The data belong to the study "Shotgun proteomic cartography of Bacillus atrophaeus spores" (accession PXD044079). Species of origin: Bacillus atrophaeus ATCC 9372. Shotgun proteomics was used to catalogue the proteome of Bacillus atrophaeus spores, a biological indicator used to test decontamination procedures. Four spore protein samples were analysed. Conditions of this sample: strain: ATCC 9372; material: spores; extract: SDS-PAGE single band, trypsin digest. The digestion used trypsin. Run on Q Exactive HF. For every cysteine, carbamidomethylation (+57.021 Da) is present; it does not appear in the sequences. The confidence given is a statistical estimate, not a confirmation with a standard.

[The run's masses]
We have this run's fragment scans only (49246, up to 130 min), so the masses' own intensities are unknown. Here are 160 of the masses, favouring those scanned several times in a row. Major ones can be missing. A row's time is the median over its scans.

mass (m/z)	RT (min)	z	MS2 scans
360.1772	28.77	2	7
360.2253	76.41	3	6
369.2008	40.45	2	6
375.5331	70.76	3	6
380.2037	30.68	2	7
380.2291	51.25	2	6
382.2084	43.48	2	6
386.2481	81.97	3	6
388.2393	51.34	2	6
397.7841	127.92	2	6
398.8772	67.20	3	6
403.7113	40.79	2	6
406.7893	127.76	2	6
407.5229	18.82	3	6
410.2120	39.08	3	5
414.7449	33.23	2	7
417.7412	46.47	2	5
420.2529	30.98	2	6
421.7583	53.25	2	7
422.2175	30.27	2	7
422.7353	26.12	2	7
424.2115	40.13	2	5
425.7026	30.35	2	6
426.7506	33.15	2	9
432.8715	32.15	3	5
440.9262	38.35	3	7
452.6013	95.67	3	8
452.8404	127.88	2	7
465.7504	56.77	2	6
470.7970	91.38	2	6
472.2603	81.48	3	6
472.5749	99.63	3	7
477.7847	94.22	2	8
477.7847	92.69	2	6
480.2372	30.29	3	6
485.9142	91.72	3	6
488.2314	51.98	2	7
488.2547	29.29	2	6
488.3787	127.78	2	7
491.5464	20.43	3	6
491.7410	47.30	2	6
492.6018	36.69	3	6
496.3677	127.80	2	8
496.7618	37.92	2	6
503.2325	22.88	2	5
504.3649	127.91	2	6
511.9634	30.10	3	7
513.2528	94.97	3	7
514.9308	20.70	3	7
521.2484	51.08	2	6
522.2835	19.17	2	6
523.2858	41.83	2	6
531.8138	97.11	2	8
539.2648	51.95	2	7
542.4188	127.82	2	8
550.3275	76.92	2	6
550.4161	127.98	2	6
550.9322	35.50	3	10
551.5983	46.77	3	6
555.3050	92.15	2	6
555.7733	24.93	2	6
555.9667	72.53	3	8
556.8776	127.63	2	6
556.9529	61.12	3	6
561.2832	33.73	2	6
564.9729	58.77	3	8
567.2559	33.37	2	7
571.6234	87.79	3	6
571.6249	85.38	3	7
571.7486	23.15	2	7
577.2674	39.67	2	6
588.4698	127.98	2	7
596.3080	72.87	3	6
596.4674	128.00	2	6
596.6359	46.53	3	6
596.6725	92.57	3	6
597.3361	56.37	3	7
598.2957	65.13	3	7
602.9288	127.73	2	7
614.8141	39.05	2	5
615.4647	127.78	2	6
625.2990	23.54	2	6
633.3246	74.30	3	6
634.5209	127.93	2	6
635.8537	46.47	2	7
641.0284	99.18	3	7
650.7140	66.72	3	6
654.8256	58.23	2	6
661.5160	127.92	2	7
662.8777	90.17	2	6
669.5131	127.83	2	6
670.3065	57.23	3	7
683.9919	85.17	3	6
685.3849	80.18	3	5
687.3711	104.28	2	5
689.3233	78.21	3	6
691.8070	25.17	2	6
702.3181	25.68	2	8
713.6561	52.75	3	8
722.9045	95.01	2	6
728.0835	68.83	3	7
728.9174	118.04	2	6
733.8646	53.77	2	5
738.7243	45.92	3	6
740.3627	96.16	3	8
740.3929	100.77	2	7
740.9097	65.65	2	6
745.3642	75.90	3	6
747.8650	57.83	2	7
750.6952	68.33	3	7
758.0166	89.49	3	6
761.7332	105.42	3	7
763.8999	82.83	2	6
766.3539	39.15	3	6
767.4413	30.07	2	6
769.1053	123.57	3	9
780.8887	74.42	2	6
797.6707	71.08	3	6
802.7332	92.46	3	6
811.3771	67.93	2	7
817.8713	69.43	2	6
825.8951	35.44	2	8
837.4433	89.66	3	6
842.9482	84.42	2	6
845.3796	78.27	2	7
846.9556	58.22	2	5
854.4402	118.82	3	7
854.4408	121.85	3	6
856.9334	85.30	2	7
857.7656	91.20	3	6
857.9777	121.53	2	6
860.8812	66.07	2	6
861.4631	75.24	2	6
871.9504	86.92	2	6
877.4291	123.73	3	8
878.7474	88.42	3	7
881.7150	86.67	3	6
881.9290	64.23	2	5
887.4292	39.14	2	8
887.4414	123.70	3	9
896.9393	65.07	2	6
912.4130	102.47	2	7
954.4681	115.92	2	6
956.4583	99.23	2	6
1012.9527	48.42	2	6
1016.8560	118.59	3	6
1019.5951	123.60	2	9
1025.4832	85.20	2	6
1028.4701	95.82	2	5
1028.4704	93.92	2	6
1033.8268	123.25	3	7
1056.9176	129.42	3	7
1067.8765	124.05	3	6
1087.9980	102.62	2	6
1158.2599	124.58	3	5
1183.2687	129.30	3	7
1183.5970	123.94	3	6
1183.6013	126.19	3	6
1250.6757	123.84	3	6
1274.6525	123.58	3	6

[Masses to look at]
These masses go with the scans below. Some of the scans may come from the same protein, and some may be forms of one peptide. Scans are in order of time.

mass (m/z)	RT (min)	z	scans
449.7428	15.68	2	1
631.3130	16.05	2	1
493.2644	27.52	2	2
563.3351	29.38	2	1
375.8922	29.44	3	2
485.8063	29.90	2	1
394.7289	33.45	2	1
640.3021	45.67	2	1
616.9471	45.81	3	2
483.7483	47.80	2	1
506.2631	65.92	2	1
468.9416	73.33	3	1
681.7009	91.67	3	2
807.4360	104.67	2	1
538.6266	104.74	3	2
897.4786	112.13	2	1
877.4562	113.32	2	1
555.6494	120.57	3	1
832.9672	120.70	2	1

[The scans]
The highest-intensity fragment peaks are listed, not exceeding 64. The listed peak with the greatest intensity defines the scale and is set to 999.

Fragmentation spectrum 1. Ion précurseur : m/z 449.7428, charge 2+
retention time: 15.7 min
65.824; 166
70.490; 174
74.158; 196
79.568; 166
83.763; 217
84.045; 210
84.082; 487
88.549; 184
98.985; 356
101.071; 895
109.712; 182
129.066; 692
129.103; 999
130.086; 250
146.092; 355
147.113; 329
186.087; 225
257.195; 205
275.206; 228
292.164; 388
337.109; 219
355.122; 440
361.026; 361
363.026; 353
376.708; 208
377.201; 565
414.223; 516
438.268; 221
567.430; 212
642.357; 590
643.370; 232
Match: AGQGFYKK
Posterior probability: 99%
Protein: Enoyl-CoA hydratase/3-hydroxyacyl-CoA dehydrogenase (BATR1942_14340, A0ABM5M0Z0)
Labelled peaks:
  129.103 y1-H2O
  101.071 a2
  129.066 b2
  642.357 y5
  377.201 y6-NH3 2+
  414.223 y7 2+
  84.082 imm K-NH3
  147.113 y1
  130.086 y1-NH3
  275.206 y2
  438.268 y3
  84.045 imm Q-NH3
  257.195 y2-H2O

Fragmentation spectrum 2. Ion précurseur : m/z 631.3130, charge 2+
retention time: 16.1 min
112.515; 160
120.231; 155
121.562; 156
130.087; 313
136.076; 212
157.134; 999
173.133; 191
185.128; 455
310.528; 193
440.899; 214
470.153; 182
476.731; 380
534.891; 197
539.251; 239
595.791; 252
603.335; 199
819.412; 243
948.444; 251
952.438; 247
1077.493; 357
Match: ALEETDRHYK
Posterior probability: 99%
Protein: Enoyl-CoA hydratase/3-hydroxyacyl-CoA dehydrogenase (BATR1942_14340, A0ABM5M0Z0)
Labelled peaks:
  157.134 a2
  185.128 b2
  476.731 b8 2+
  1077.493 y8
  130.087 y1-NH3
  595.791 y9 2+
  948.444 y7
  952.438 b8
  819.412 y6
  539.251 y8 2+
  136.076 imm Y
  603.335 y4

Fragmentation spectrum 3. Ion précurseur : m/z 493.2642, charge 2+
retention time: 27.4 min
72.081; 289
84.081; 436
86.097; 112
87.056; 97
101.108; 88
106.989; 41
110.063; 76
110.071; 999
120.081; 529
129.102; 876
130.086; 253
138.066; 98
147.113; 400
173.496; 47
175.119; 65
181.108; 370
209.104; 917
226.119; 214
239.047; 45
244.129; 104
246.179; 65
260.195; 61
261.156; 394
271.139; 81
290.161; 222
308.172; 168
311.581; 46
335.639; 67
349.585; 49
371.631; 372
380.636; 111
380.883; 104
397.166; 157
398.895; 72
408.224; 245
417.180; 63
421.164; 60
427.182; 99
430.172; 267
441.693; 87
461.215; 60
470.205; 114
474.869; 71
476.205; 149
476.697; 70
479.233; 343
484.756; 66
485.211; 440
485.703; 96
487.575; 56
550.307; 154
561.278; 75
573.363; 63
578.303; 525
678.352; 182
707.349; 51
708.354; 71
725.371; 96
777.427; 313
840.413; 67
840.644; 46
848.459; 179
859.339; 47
Match: HAVGNVFNK
Posterior probability: 99%
Protein: Heat stress induced protein (BATR1942_01355, A0ABM5LTQ7)
Labelled peaks:
  110.071 imm H
  209.104 b2
  129.102 y1-H2O
  120.081 imm F
  578.303 b6
  84.081 imm K-NH3
  147.113 y1
  261.156 y2
  181.108 a2
  479.233 b5
  777.427 y7
  72.081 imm V
  130.086 y1-NH3
  408.224 y3
  290.161 b3-H2O
  678.352 y6
  848.459 y8
  308.172 b3
  550.307 a6
  244.129 y2-NH3
  87.056 imm N
  725.371 b7
  101.108 imm K
  271.139 VGN internal
  561.278 b6-NH3
  708.354 b7-NH3
  484.756 precursor-NH3 2+

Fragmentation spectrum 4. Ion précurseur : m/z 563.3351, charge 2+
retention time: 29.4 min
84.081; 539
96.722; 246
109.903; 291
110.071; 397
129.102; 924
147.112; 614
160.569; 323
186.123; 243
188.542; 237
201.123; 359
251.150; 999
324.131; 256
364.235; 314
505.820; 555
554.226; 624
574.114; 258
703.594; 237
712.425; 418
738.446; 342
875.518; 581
Match: LHLASLKESK
Posterior probability: 90%
Protein: Enoyl-CoA hydratase/3-hydroxyacyl-CoA dehydrogenase (BATR1942_14340, A0ABM5M0Z0)
Labelled peaks:
  251.150 b2
  129.102 y1-H2O
  147.112 y1
  875.518 y8
  84.081 imm K-NH3
  110.071 imm H
  364.235 b3

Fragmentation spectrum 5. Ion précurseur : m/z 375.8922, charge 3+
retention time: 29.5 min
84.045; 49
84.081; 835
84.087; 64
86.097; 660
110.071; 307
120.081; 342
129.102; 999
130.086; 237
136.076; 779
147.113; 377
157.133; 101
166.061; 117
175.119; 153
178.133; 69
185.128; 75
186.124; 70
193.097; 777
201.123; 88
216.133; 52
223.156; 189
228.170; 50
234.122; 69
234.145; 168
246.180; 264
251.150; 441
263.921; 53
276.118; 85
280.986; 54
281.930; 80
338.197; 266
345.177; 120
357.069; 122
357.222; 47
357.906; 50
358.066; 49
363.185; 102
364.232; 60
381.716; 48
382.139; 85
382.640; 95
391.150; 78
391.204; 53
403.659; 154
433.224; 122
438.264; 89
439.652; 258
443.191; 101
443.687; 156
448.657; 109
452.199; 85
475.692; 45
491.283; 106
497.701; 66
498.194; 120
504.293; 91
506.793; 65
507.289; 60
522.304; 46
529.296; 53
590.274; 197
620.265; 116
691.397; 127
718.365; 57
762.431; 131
The same neutral mass as scan 4, at another charge and at about the same time. Shared peaks include that scan's b2, b3 and y1.
Match: LHLASLKESK
Posterior probability: 99%
Protein: Enoyl-CoA hydratase/3-hydroxyacyl-CoA dehydrogenase (BATR1942_14340, A0ABM5M0Z0)
Labelled peaks:
  129.102 y1-H2O
  84.081 imm K-NH3
  86.097 imm L/I
  251.150 b2
  147.113 y1
  110.071 imm H
  338.197 y9 3+
  130.086 y1-NH3
  223.156 a2
  234.145 y2
  762.431 y7
  691.397 y6
  345.177 y3-H2O
  491.283 y4
  363.185 y3
  504.293 b5-H2O
  438.264 y8 2+
  506.793 y9 2+
  364.232 b3
  216.133 y2-H2O
  84.045 imm E-H2O
  381.716 y7 2+
  522.304 b5

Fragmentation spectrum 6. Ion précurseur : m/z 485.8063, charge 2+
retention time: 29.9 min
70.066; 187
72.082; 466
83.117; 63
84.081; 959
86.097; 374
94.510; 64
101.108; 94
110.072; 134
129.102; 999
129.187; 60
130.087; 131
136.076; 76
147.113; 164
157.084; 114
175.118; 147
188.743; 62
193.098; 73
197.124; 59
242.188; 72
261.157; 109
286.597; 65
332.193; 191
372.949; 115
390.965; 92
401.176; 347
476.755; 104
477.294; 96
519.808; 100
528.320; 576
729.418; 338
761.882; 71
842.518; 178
Match: KLANVIAGGK
Posterior probability: 99%
Protein: Enoyl-CoA hydratase/3-hydroxyacyl-CoA dehydrogenase (BATR1942_14340, A0ABM5M0Z0)
Labelled peaks:
  129.102 y1-H2O
  84.081 imm K-NH3
  72.082 imm V
  86.097 imm L/I
  729.418 y8
  332.193 y4
  842.518 y9
  147.113 y1
  130.087 y1-NH3
  261.157 y3
  477.294 precursor-NH3 2+
  101.108 a1
  242.188 b2

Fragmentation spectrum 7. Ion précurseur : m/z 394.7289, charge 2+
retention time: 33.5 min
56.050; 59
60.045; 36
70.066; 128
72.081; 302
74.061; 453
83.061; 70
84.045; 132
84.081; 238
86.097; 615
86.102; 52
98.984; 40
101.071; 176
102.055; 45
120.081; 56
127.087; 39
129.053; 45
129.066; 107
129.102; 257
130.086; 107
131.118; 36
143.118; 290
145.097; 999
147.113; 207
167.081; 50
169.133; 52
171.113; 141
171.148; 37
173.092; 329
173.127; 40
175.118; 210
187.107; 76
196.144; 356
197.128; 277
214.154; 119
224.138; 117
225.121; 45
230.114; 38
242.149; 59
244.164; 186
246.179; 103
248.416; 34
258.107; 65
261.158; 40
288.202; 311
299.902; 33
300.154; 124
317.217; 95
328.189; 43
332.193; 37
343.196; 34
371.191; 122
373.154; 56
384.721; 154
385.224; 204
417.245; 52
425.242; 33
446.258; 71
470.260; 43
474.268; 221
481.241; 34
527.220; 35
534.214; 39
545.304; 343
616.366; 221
Match: TAGLEAVK
Posterior probability: 95%
Protein: Enoyl-CoA hydratase/3-hydroxyacyl-CoA dehydrogenase (BATR1942_14340, A0ABM5M0Z0)
Labelled peaks:
  145.097 a2
  86.097 imm L/I
  74.061 a1
  173.092 b2
  72.081 imm V
  129.102 y1-H2O
  84.081 imm K-NH3
  616.366 y6
  147.113 y1
  84.045 imm E-H2O
  300.154 GLE internal
  371.191 AGLE internal
  130.086 y1-NH3
  246.179 y2
  317.217 y3
  446.258 y4
  242.149 AGL internal
  102.055 imm E
  230.114 b3
  343.196 b4

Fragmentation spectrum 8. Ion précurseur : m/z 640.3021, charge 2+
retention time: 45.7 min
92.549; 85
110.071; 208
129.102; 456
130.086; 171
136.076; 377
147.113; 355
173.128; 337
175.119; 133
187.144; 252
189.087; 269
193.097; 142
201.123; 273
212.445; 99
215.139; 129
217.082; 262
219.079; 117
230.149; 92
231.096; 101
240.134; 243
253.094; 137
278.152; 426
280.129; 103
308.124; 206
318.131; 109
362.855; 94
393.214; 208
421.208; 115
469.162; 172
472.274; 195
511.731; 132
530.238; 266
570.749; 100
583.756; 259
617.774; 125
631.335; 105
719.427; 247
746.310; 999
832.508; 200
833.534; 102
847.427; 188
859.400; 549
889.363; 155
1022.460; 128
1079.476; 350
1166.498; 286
Match: LSGYLSEHDMK
Posterior probability: 99%
Protein: Enoyl-CoA hydratase/3-hydroxyacyl-CoA dehydrogenase (BATR1942_14340, A0ABM5M0Z0)
Labelled peaks:
  746.310 y6
  859.400 y7
  129.102 y1-H2O
  278.152 y2
  136.076 imm Y
  147.113 y1
  1079.476 y9
  173.128 a2
  1166.498 y10
  201.123 b2
  189.087 SE-CO internal
  530.238 y4
  217.082 SE internal
  583.756 y10 2+
  240.134 b3-H2O
  110.071 imm H
  393.214 a4
  308.124 SGY internal
  130.086 y1-NH3
  253.094 HD internal
  511.731 y8 2+
  1022.460 y8
  421.208 b4
  230.149 a3

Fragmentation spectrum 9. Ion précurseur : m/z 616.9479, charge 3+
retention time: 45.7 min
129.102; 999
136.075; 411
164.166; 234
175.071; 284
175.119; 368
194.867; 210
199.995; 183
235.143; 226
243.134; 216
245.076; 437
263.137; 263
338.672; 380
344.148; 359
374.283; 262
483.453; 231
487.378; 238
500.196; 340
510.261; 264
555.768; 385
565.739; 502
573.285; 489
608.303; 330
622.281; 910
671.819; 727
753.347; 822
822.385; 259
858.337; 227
Match: EDVYVLSHDDDRTER
Posterior probability: 99%
Protein: Heat stress induced protein (BATR1942_01355, A0ABM5LTQ7)
Labelled peaks:
  622.281 y10 2+
  753.347 y12 2+
  671.819 y11 2+
  565.739 y9 2+
  245.076 b2
  136.075 imm Y
  338.672 y5 2+
  175.119 y1
  344.148 b3
  263.137 VY internal
  235.143 VY-CO internal

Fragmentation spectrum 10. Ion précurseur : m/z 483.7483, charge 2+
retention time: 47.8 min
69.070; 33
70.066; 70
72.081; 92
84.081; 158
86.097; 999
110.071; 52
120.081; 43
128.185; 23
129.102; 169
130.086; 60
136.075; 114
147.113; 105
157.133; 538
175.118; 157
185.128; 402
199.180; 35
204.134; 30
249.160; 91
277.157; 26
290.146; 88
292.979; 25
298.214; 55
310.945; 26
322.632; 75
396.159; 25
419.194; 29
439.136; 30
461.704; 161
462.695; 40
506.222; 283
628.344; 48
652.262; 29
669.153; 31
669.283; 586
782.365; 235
Match: ALIYSEDR
Posterior probability: 99%
Protein: Enoyl-CoA hydratase/3-hydroxyacyl-CoA dehydrogenase (BATR1942_14340, A0ABM5M0Z0)
Labelled peaks:
  86.097 imm L/I
  669.283 y5
  157.133 a2
  185.128 b2
  506.222 y4
  782.365 y6
  175.118 y1
  136.075 imm Y
  249.160 IY-CO internal
  290.146 y2
  298.214 b3
  652.262 y5-NH3
  419.194 y3
  277.157 IY internal

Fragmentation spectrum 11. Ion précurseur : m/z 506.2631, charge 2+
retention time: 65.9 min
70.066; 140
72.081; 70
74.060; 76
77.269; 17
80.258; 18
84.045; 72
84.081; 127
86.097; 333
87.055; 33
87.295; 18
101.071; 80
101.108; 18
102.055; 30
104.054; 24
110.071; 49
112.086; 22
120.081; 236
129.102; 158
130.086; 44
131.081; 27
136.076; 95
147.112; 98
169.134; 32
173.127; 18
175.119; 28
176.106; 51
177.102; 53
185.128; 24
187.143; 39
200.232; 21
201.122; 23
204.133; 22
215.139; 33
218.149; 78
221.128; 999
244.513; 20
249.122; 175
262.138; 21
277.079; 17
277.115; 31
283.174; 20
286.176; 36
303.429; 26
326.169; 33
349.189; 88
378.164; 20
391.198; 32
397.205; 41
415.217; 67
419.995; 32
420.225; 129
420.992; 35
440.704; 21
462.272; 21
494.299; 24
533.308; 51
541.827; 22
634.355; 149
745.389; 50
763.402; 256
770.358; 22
Match: TFETIAMAK
Posterior probability: 99%
Protein: Enoyl-CoA hydratase/3-hydroxyacyl-CoA dehydrogenase (BATR1942_14340, A0ABM5M0Z0)
Labelled peaks:
  221.128 a2
  86.097 imm L/I
  763.402 y7
  120.081 imm F
  249.122 b2
  129.102 y1-H2O
  634.355 y6
  420.225 y4
  84.081 imm K-NH3
  147.112 y1
  349.189 y3
  218.149 y2
  74.060 a1
  84.045 imm E-H2O
  415.217 ETIA internal
  533.308 y5
  745.389 y7-H2O
  130.086 y1-NH3
  187.143 TI-CO internal
  286.176 TIA internal
  215.139 TI internal
  277.115 FE internal
  102.055 imm E
  104.054 imm M
  185.128 IA internal
  201.122 y2-NH3
  378.164 b3
  101.108 imm K

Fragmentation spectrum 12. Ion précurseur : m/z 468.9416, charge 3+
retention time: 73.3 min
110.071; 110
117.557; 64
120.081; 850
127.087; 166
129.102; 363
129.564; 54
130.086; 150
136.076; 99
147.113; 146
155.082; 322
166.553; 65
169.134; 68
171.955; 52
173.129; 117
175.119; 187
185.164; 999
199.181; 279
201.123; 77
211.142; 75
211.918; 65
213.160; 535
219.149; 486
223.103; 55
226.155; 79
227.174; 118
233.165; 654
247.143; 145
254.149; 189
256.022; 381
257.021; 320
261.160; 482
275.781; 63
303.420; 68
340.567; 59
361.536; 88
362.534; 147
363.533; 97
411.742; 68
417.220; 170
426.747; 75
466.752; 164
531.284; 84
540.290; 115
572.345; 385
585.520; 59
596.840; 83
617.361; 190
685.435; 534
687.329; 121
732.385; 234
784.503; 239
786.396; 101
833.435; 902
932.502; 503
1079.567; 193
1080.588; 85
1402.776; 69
Match: VLLFVTDNEKVK
Posterior probability: 99%
Protein: Heat stress induced protein (BATR1942_01355, A0ABM5LTQ7)
Labelled peaks:
  185.164 a2
  833.435 y7
  120.081 imm F
  233.165 LF-CO internal
  213.160 b2
  932.502 y8
  219.149 FV-CO internal
  261.160 LF internal
  129.102 y1-H2O
  199.181 LL-CO internal
  732.385 y6
  1079.567 y9
  617.361 y5
  417.220 y7 2+
  466.752 y8 2+
  130.086 y1-NH3
  147.113 y1
  247.143 FV internal
  227.174 LL internal
  173.129 VT-CO internal
  540.290 y9 2+
  531.284 y9-H2O 2+
  201.123 VT internal

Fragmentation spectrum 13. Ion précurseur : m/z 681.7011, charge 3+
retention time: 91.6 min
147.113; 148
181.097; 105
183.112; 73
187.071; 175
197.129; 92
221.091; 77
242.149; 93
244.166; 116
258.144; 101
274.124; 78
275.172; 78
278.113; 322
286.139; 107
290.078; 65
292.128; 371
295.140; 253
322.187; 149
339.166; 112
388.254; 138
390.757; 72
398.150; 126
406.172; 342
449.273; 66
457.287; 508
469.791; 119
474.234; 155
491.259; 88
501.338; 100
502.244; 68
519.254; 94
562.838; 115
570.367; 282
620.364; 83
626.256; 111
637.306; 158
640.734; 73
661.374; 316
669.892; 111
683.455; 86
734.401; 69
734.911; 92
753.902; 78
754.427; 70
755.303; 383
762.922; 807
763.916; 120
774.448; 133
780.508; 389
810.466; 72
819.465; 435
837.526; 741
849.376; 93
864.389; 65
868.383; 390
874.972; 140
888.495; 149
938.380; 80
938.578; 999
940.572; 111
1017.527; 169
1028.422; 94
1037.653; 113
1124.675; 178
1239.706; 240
Match: GGYQIGEVDSVTGPLIGRPK
Posterior probability: 99%
Protein: Enoyl-CoA hydratase/3-hydroxyacyl-CoA dehydrogenase (BATR1942_14340, A0ABM5M0Z0)
Labelled peaks:
  938.578 y9
  762.922 y15 2+
  837.526 y8
  457.287 y4
  819.465 y16 2+
  780.508 y7
  292.128 YQ internal
  406.172 b4
  278.113 b3
  661.374 y13-NH3 2+
  570.367 y5
  1239.706 y12
  1124.675 y11
  187.071 GE internal
  147.113 y1
  874.972 y17-NH3 2+
  469.791 y9 2+
  244.166 y2
  562.838 y11 2+
  1037.653 y10
  669.892 y13 2+
  286.139 GEV internal
  258.144 VTG internal
  519.254 b5
  242.149 QI internal
  491.259 a5
  683.455 y6
  620.364 y12 2+
  221.091 GY internal
  810.466 y16-H2O 2+
  390.757 y7 2+
  734.401 y14 2+
Looks chimeric with: MEHVEELCENLCILQK (3+), giving y2 275.172, y3 388.254, b3 398.150, y4 501.338, b5 626.256, b6 755.303, y6 774.448, b7 868.383, y7 888.495, b8 1028.422

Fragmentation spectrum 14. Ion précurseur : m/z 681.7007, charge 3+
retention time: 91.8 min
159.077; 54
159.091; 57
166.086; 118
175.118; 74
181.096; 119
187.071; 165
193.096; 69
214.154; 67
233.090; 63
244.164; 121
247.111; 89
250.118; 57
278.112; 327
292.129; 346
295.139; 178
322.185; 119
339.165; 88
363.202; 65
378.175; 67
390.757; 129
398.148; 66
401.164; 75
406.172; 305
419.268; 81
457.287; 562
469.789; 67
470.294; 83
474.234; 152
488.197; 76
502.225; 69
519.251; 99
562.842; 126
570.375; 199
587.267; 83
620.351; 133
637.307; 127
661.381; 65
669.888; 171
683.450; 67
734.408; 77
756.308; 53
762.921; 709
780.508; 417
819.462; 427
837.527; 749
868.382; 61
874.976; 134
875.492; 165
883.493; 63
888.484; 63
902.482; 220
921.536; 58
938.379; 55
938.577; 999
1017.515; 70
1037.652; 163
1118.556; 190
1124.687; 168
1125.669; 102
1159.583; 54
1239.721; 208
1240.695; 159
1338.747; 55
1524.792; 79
Same precursor as scan 13 and at about the same time. Recurring here: that scan's y10, y11, y11 2+, y12 2+, y13 2+, y14 2+, y15 2+ and y16 2+.
Match: GGYQIGEVDSVTGPLIGRPK
Posterior probability: 99%
Protein: Enoyl-CoA hydratase/3-hydroxyacyl-CoA dehydrogenase (BATR1942_14340, A0ABM5M0Z0)
Labelled peaks:
  938.577 y9
  837.527 y8
  762.921 y15 2+
  457.287 y4
  819.462 y16 2+
  780.508 y7
  292.129 YQ internal
  278.112 b3
  406.172 b4
  570.375 y5
  669.888 y13 2+
  1124.687 y11
  187.071 GE internal
  1037.652 y10
  874.976 y17-NH3 2+
  620.351 y12 2+
  390.757 y7 2+
  562.842 y11 2+
  244.164 y2
  519.251 b5
  419.268 y8 2+
  734.408 y14 2+
  401.164 GEVD internal
  502.225 b5-NH3
  378.175 a4
  683.450 y6
  469.789 y9 2+
  661.381 y13-NH3 2+
  883.493 y17 2+
  250.118 a3
  159.077 TG internal

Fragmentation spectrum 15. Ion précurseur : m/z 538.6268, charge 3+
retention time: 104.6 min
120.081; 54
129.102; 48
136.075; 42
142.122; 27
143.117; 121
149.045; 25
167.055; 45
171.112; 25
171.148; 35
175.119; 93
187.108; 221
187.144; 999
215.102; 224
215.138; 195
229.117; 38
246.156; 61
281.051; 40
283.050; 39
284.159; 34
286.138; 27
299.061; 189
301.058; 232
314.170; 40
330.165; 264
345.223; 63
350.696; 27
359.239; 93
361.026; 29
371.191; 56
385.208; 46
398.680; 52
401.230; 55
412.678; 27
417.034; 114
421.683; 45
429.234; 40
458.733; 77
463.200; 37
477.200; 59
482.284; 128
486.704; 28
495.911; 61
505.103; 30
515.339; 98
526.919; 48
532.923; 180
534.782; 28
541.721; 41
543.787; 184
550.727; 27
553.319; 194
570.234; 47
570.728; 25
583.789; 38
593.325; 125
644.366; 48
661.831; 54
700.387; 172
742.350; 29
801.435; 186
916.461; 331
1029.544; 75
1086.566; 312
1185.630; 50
Match: TLDVVGLDTFAHVAR
Posterior probability: 99%
Protein: Enoyl-CoA hydratase/3-hydroxyacyl-CoA dehydrogenase (BATR1942_14340, A0ABM5M0Z0)
Labelled peaks:
  187.144 a2
  916.461 y8
  1086.566 y10
  330.165 b3
  215.102 DV internal
  187.108 DV-CO internal
  215.138 b2
  553.319 y5
  801.435 y7
  543.787 y10 2+
  700.387 y6
  482.284 y4
  593.325 y11 2+
  143.117 GL-CO internal
  175.119 y1
  458.733 y8 2+
  1029.544 y9
  345.223 y3
  246.156 y2
  371.191 DVVG internal
  120.081 imm F
  1185.630 y11
  385.208 VGLD internal
  314.170 DVV internal
  429.234 b4
  229.117 LD internal
  534.782 y10-H2O 2+
  350.696 y6 2+
  286.138 GLD internal
  171.112 GL internal

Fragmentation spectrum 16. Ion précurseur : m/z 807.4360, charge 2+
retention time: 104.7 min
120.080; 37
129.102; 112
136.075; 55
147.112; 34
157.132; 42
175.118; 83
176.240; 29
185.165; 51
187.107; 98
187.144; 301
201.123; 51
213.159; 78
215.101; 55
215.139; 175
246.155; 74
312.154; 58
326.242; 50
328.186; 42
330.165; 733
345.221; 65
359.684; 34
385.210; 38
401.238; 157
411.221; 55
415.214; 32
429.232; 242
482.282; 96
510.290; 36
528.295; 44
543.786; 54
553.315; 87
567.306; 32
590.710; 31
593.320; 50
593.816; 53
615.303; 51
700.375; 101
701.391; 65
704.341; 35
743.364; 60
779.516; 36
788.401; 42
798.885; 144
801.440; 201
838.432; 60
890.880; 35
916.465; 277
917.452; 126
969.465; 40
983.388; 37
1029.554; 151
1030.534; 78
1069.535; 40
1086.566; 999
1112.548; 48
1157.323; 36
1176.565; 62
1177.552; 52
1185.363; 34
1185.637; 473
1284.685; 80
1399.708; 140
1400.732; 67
Same neutral mass as scan 15, in a different charge state and at about the same time. Shared peaks include that scan's y6, y7, y8, y9, y10, y10 2+, y11 and y11 2+.
Match: TLDVVGLDTFAHVAR
Posterior probability: 99%
Protein: Enoyl-CoA hydratase/3-hydroxyacyl-CoA dehydrogenase (BATR1942_14340, A0ABM5M0Z0)
Labelled peaks:
  1086.566 y10
  330.165 b3
  1185.637 y11
  187.144 a2
  916.465 y8
  429.232 b4
  801.440 y7
  215.139 b2
  401.238 a4
  1029.554 y9
  1399.708 y13
  700.375 y6
  187.107 DV-CO internal
  482.282 y4
  553.315 y5
  175.118 y1
  1284.685 y12
  246.155 y2
  345.221 y3
  312.154 b3-H2O
  215.101 DV internal
  411.221 b4-H2O
  543.786 y10 2+
  593.816 y11 2+ 13C
  593.320 y11 2+
  528.295 b5
  328.186 LDV internal
  1069.535 y10-NH3
  385.210 VGLD internal
  120.080 imm F
  510.290 b5-H2O
  567.306 b6-H2O

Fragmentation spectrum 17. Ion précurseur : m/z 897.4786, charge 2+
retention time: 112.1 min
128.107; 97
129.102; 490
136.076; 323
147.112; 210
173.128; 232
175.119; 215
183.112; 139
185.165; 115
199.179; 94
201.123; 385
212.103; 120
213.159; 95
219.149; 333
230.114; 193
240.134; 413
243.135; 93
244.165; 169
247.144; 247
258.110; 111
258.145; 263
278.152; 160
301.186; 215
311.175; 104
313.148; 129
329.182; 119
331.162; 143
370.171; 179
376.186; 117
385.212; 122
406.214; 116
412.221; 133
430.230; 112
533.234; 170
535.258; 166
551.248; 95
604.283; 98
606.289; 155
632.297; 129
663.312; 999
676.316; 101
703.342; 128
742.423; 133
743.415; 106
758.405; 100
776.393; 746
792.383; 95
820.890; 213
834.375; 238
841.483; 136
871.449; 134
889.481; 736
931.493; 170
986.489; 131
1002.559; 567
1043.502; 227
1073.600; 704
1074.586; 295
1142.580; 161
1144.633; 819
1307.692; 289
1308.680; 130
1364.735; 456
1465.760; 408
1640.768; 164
Match: VTGATGYAALLLGAEQMK
Posterior probability: 99%
Protein: Enoyl-CoA hydratase/3-hydroxyacyl-CoA dehydrogenase (BATR1942_14340, A0ABM5M0Z0)
Labelled peaks:
  663.312 y6
  1144.633 y11
  776.393 y7
  889.481 y8
  1073.600 y10
  1002.559 y9
  129.102 y1-H2O
  1364.735 y13
  240.134 b3-H2O
  1465.760 y14
  201.123 b2
  136.076 imm Y
  1307.692 y12
  258.145 b3
  173.128 a2
  301.186 a4
  147.112 y1
  230.114 TGA internal
  535.258 y4
  278.152 y2
  606.289 y5
  331.162 TGAT internal
  183.112 b2-H2O
  412.221 b5-H2O
  632.297 b7-H2O
  703.342 b8-H2O
  212.103 TGA-H2O internal
  329.182 b4
  406.214 y3
  430.230 b5
  258.110 EQ internal
  311.175 b4-H2O
  792.383 b9

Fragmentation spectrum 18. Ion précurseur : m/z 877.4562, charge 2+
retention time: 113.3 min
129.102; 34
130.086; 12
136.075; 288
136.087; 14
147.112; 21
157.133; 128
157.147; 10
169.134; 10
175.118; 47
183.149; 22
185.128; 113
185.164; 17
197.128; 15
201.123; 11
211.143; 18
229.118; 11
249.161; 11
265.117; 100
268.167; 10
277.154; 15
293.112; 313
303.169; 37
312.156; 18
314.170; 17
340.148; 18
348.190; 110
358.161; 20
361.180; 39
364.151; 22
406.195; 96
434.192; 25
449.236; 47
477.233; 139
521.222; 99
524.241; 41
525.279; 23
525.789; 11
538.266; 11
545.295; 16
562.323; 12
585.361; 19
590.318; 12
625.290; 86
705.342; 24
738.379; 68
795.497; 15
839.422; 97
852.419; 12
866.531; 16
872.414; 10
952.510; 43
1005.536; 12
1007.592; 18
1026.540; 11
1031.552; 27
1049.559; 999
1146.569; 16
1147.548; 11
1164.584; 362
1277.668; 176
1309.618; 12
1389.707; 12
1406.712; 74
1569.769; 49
Match: AIYELDPLTLTYGER
Posterior probability: 99%
Protein: Enoyl-CoA hydratase/3-hydroxyacyl-CoA dehydrogenase (BATR1942_14340, A0ABM5M0Z0)
Labelled peaks:
  1049.559 y9
  1164.584 y10
  293.112 YE internal
  136.075 imm Y
  1277.668 y11
  477.233 b4
  157.133 a2
  185.128 b2
  348.190 b3
  265.117 TY internal
  521.222 YELD internal
  839.422 y7
  406.195 IYE internal
  625.290 y5
  1406.712 y12
  738.379 y6
  1569.769 y13
  175.118 y1
  449.236 a4
  952.510 y8
  524.241 y4
  361.180 y3
  1031.552 y9-H2O
  705.342 b6
  525.279 y9 2+
  183.149 PL-CO internal
  358.161 ELD internal
  211.143 PL internal
  340.148 ELD-H2O internal
  1146.569 y10-H2O
  277.154 IY internal
  562.323 a5
  590.318 b5
  229.118 LD internal
  249.161 IY-CO internal
  201.123 LD-CO internal
  1147.548 y10-NH3

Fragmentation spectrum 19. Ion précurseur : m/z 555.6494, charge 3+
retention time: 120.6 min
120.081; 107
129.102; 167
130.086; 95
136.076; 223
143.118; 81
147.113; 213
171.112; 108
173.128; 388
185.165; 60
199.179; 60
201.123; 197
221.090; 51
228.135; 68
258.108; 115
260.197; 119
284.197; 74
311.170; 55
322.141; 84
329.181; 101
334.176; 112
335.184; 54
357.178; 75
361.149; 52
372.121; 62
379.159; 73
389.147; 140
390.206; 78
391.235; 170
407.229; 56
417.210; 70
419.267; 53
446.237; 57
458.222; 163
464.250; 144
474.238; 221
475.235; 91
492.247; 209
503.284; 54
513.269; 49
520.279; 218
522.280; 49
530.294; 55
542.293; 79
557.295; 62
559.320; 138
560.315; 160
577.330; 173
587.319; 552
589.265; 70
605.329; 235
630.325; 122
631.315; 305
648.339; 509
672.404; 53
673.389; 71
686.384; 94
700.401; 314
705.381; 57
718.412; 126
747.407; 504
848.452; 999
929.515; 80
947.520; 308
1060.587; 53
Match: IGTYGLLVTVQEMLK
Posterior probability: 98%
Protein: Enoyl-CoA hydratase/3-hydroxyacyl-CoA dehydrogenase (BATR1942_14340, A0ABM5M0Z0)
Labelled peaks:
  848.452 y7
  587.319 b6-H2O
  648.339 y5
  747.407 y6
  173.128 VT-CO internal
  700.401 b7-H2O
  947.520 y8
  631.315 y5-NH3
  605.329 b6
  136.076 imm Y
  474.238 b5-H2O
  520.279 y4
  147.113 y1
  492.247 b5
  201.123 VT internal
  577.330 a6
  391.235 y3
  129.102 y1-H2O
  458.222 TVQE internal
  464.250 a5
  389.147 QEM internal
  718.412 b7
  630.325 y5-H2O
  260.197 y2
  258.108 QE internal
  334.176 YGL internal
  171.112 b2
  329.181 TVQ internal
  130.086 y1-NH3
  322.141 GTY internal
  143.118 a2
  929.515 y8-H2O
  357.178 VQE internal
  284.197 GLL internal
  379.159 GTYG internal
  417.210 b4-H2O
  228.135 VQ internal
  311.170 TVQ-H2O internal
  221.090 YG internal

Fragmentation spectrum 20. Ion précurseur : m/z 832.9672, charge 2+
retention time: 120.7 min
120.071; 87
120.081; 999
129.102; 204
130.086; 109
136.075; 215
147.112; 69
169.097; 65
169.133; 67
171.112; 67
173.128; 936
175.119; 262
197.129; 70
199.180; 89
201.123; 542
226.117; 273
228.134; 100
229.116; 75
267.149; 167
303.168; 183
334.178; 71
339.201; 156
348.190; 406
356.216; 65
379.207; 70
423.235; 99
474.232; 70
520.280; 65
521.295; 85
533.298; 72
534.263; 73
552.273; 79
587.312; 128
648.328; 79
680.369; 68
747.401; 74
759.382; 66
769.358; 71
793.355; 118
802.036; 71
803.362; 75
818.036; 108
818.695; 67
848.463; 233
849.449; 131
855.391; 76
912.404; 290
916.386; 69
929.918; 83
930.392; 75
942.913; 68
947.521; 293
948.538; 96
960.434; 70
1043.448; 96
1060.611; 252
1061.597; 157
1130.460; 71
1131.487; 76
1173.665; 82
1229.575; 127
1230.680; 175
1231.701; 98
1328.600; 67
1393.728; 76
The same neutral mass as scan 19, at another charge and at about the same time. Shared peaks include that scan's b2, y1, y4, y5, y6, y7 and y8.
Match: IGTYGLLVTVQEMLK
Posterior probability: 98%
Protein: Enoyl-CoA hydratase/3-hydroxyacyl-CoA dehydrogenase (BATR1942_14340, A0ABM5M0Z0)
Labelled peaks:
  947.521 y8
  1060.611 y9
  848.463 y7
  136.075 imm Y
  129.102 y1-H2O
  587.312 b6-H2O
  130.086 y1-NH3
  648.328 y5
  747.401 y6
  474.232 b5-H2O
  147.112 y1
  171.112 b2
  520.280 y4

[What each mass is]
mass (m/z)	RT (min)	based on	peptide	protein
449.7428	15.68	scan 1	AGQGFYKK	Enoyl-CoA hydratase/3-hydroxyacyl-CoA dehydrogenase (A0ABM5M0Z0)
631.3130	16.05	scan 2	ALEETDRHYK	Enoyl-CoA hydratase/3-hydroxyacyl-CoA dehydrogenase (A0ABM5M0Z0)
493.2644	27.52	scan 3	HAVGNVFNK	Heat stress induced protein (A0ABM5LTQ7)
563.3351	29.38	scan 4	LHLASLKESK	Enoyl-CoA hydratase/3-hydroxyacyl-CoA dehydrogenase (A0ABM5M0Z0)
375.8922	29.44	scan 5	LHLASLKESK	Enoyl-CoA hydratase/3-hydroxyacyl-CoA dehydrogenase (A0ABM5M0Z0)
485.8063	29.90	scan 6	KLANVIAGGK	Enoyl-CoA hydratase/3-hydroxyacyl-CoA dehydrogenase (A0ABM5M0Z0)
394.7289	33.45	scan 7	TAGLEAVK	Enoyl-CoA hydratase/3-hydroxyacyl-CoA dehydrogenase (A0ABM5M0Z0)
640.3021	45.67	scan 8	LSGYLSEHDMK	Enoyl-CoA hydratase/3-hydroxyacyl-CoA dehydrogenase (A0ABM5M0Z0)
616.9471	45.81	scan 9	EDVYVLSHDDDRTER	Heat stress induced protein (A0ABM5LTQ7)
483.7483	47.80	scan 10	ALIYSEDR	Enoyl-CoA hydratase/3-hydroxyacyl-CoA dehydrogenase (A0ABM5M0Z0)
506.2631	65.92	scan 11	TFETIAMAK	Enoyl-CoA hydratase/3-hydroxyacyl-CoA dehydrogenase (A0ABM5M0Z0)
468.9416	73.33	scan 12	VLLFVTDNEKVK	Heat stress induced protein (A0ABM5LTQ7)
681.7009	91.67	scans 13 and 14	GGYQIGEVDSVTGPLIGRPK	Enoyl-CoA hydratase/3-hydroxyacyl-CoA dehydrogenase (A0ABM5M0Z0)
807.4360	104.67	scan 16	TLDVVGLDTFAHVAR	Enoyl-CoA hydratase/3-hydroxyacyl-CoA dehydrogenase (A0ABM5M0Z0)
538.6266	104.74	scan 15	TLDVVGLDTFAHVAR	Enoyl-CoA hydratase/3-hydroxyacyl-CoA dehydrogenase (A0ABM5M0Z0)
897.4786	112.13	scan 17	VTGATGYAALLLGAEQMK	Enoyl-CoA hydratase/3-hydroxyacyl-CoA dehydrogenase (A0ABM5M0Z0)
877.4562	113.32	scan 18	AIYELDPLTLTYGER	Enoyl-CoA hydratase/3-hydroxyacyl-CoA dehydrogenase (A0ABM5M0Z0)
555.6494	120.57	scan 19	IGTYGLLVTVQEMLK	Enoyl-CoA hydratase/3-hydroxyacyl-CoA dehydrogenase (A0ABM5M0Z0)
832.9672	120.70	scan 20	IGTYGLLVTVQEMLK	Enoyl-CoA hydratase/3-hydroxyacyl-CoA dehydrogenase (A0ABM5M0Z0)

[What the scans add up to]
- Scans 1, 2, 4, 5, 6, 7, 8, 10, 11, 13, 14, 15, 16, 17, 18, 19 and 20: 13 peptides of Enoyl-CoA hydratase/3-hydroxyacyl-CoA dehydrogenase (BATR1942_14340, A0ABM5M0Z0). These scans cover residues 213-247, 253-267, 300-307, 311-325, 330-337, 348-355, 463-472, 513-522, 645-653, 706-734 and 738-747 of its 792 residues.
- Scans 3, 9 and 12: 3 peptides of Heat stress induced protein (BATR1942_01355, A0ABM5LTQ7). These scans cover residues 29-43, 62-70 and 101-112 of its 115 residues.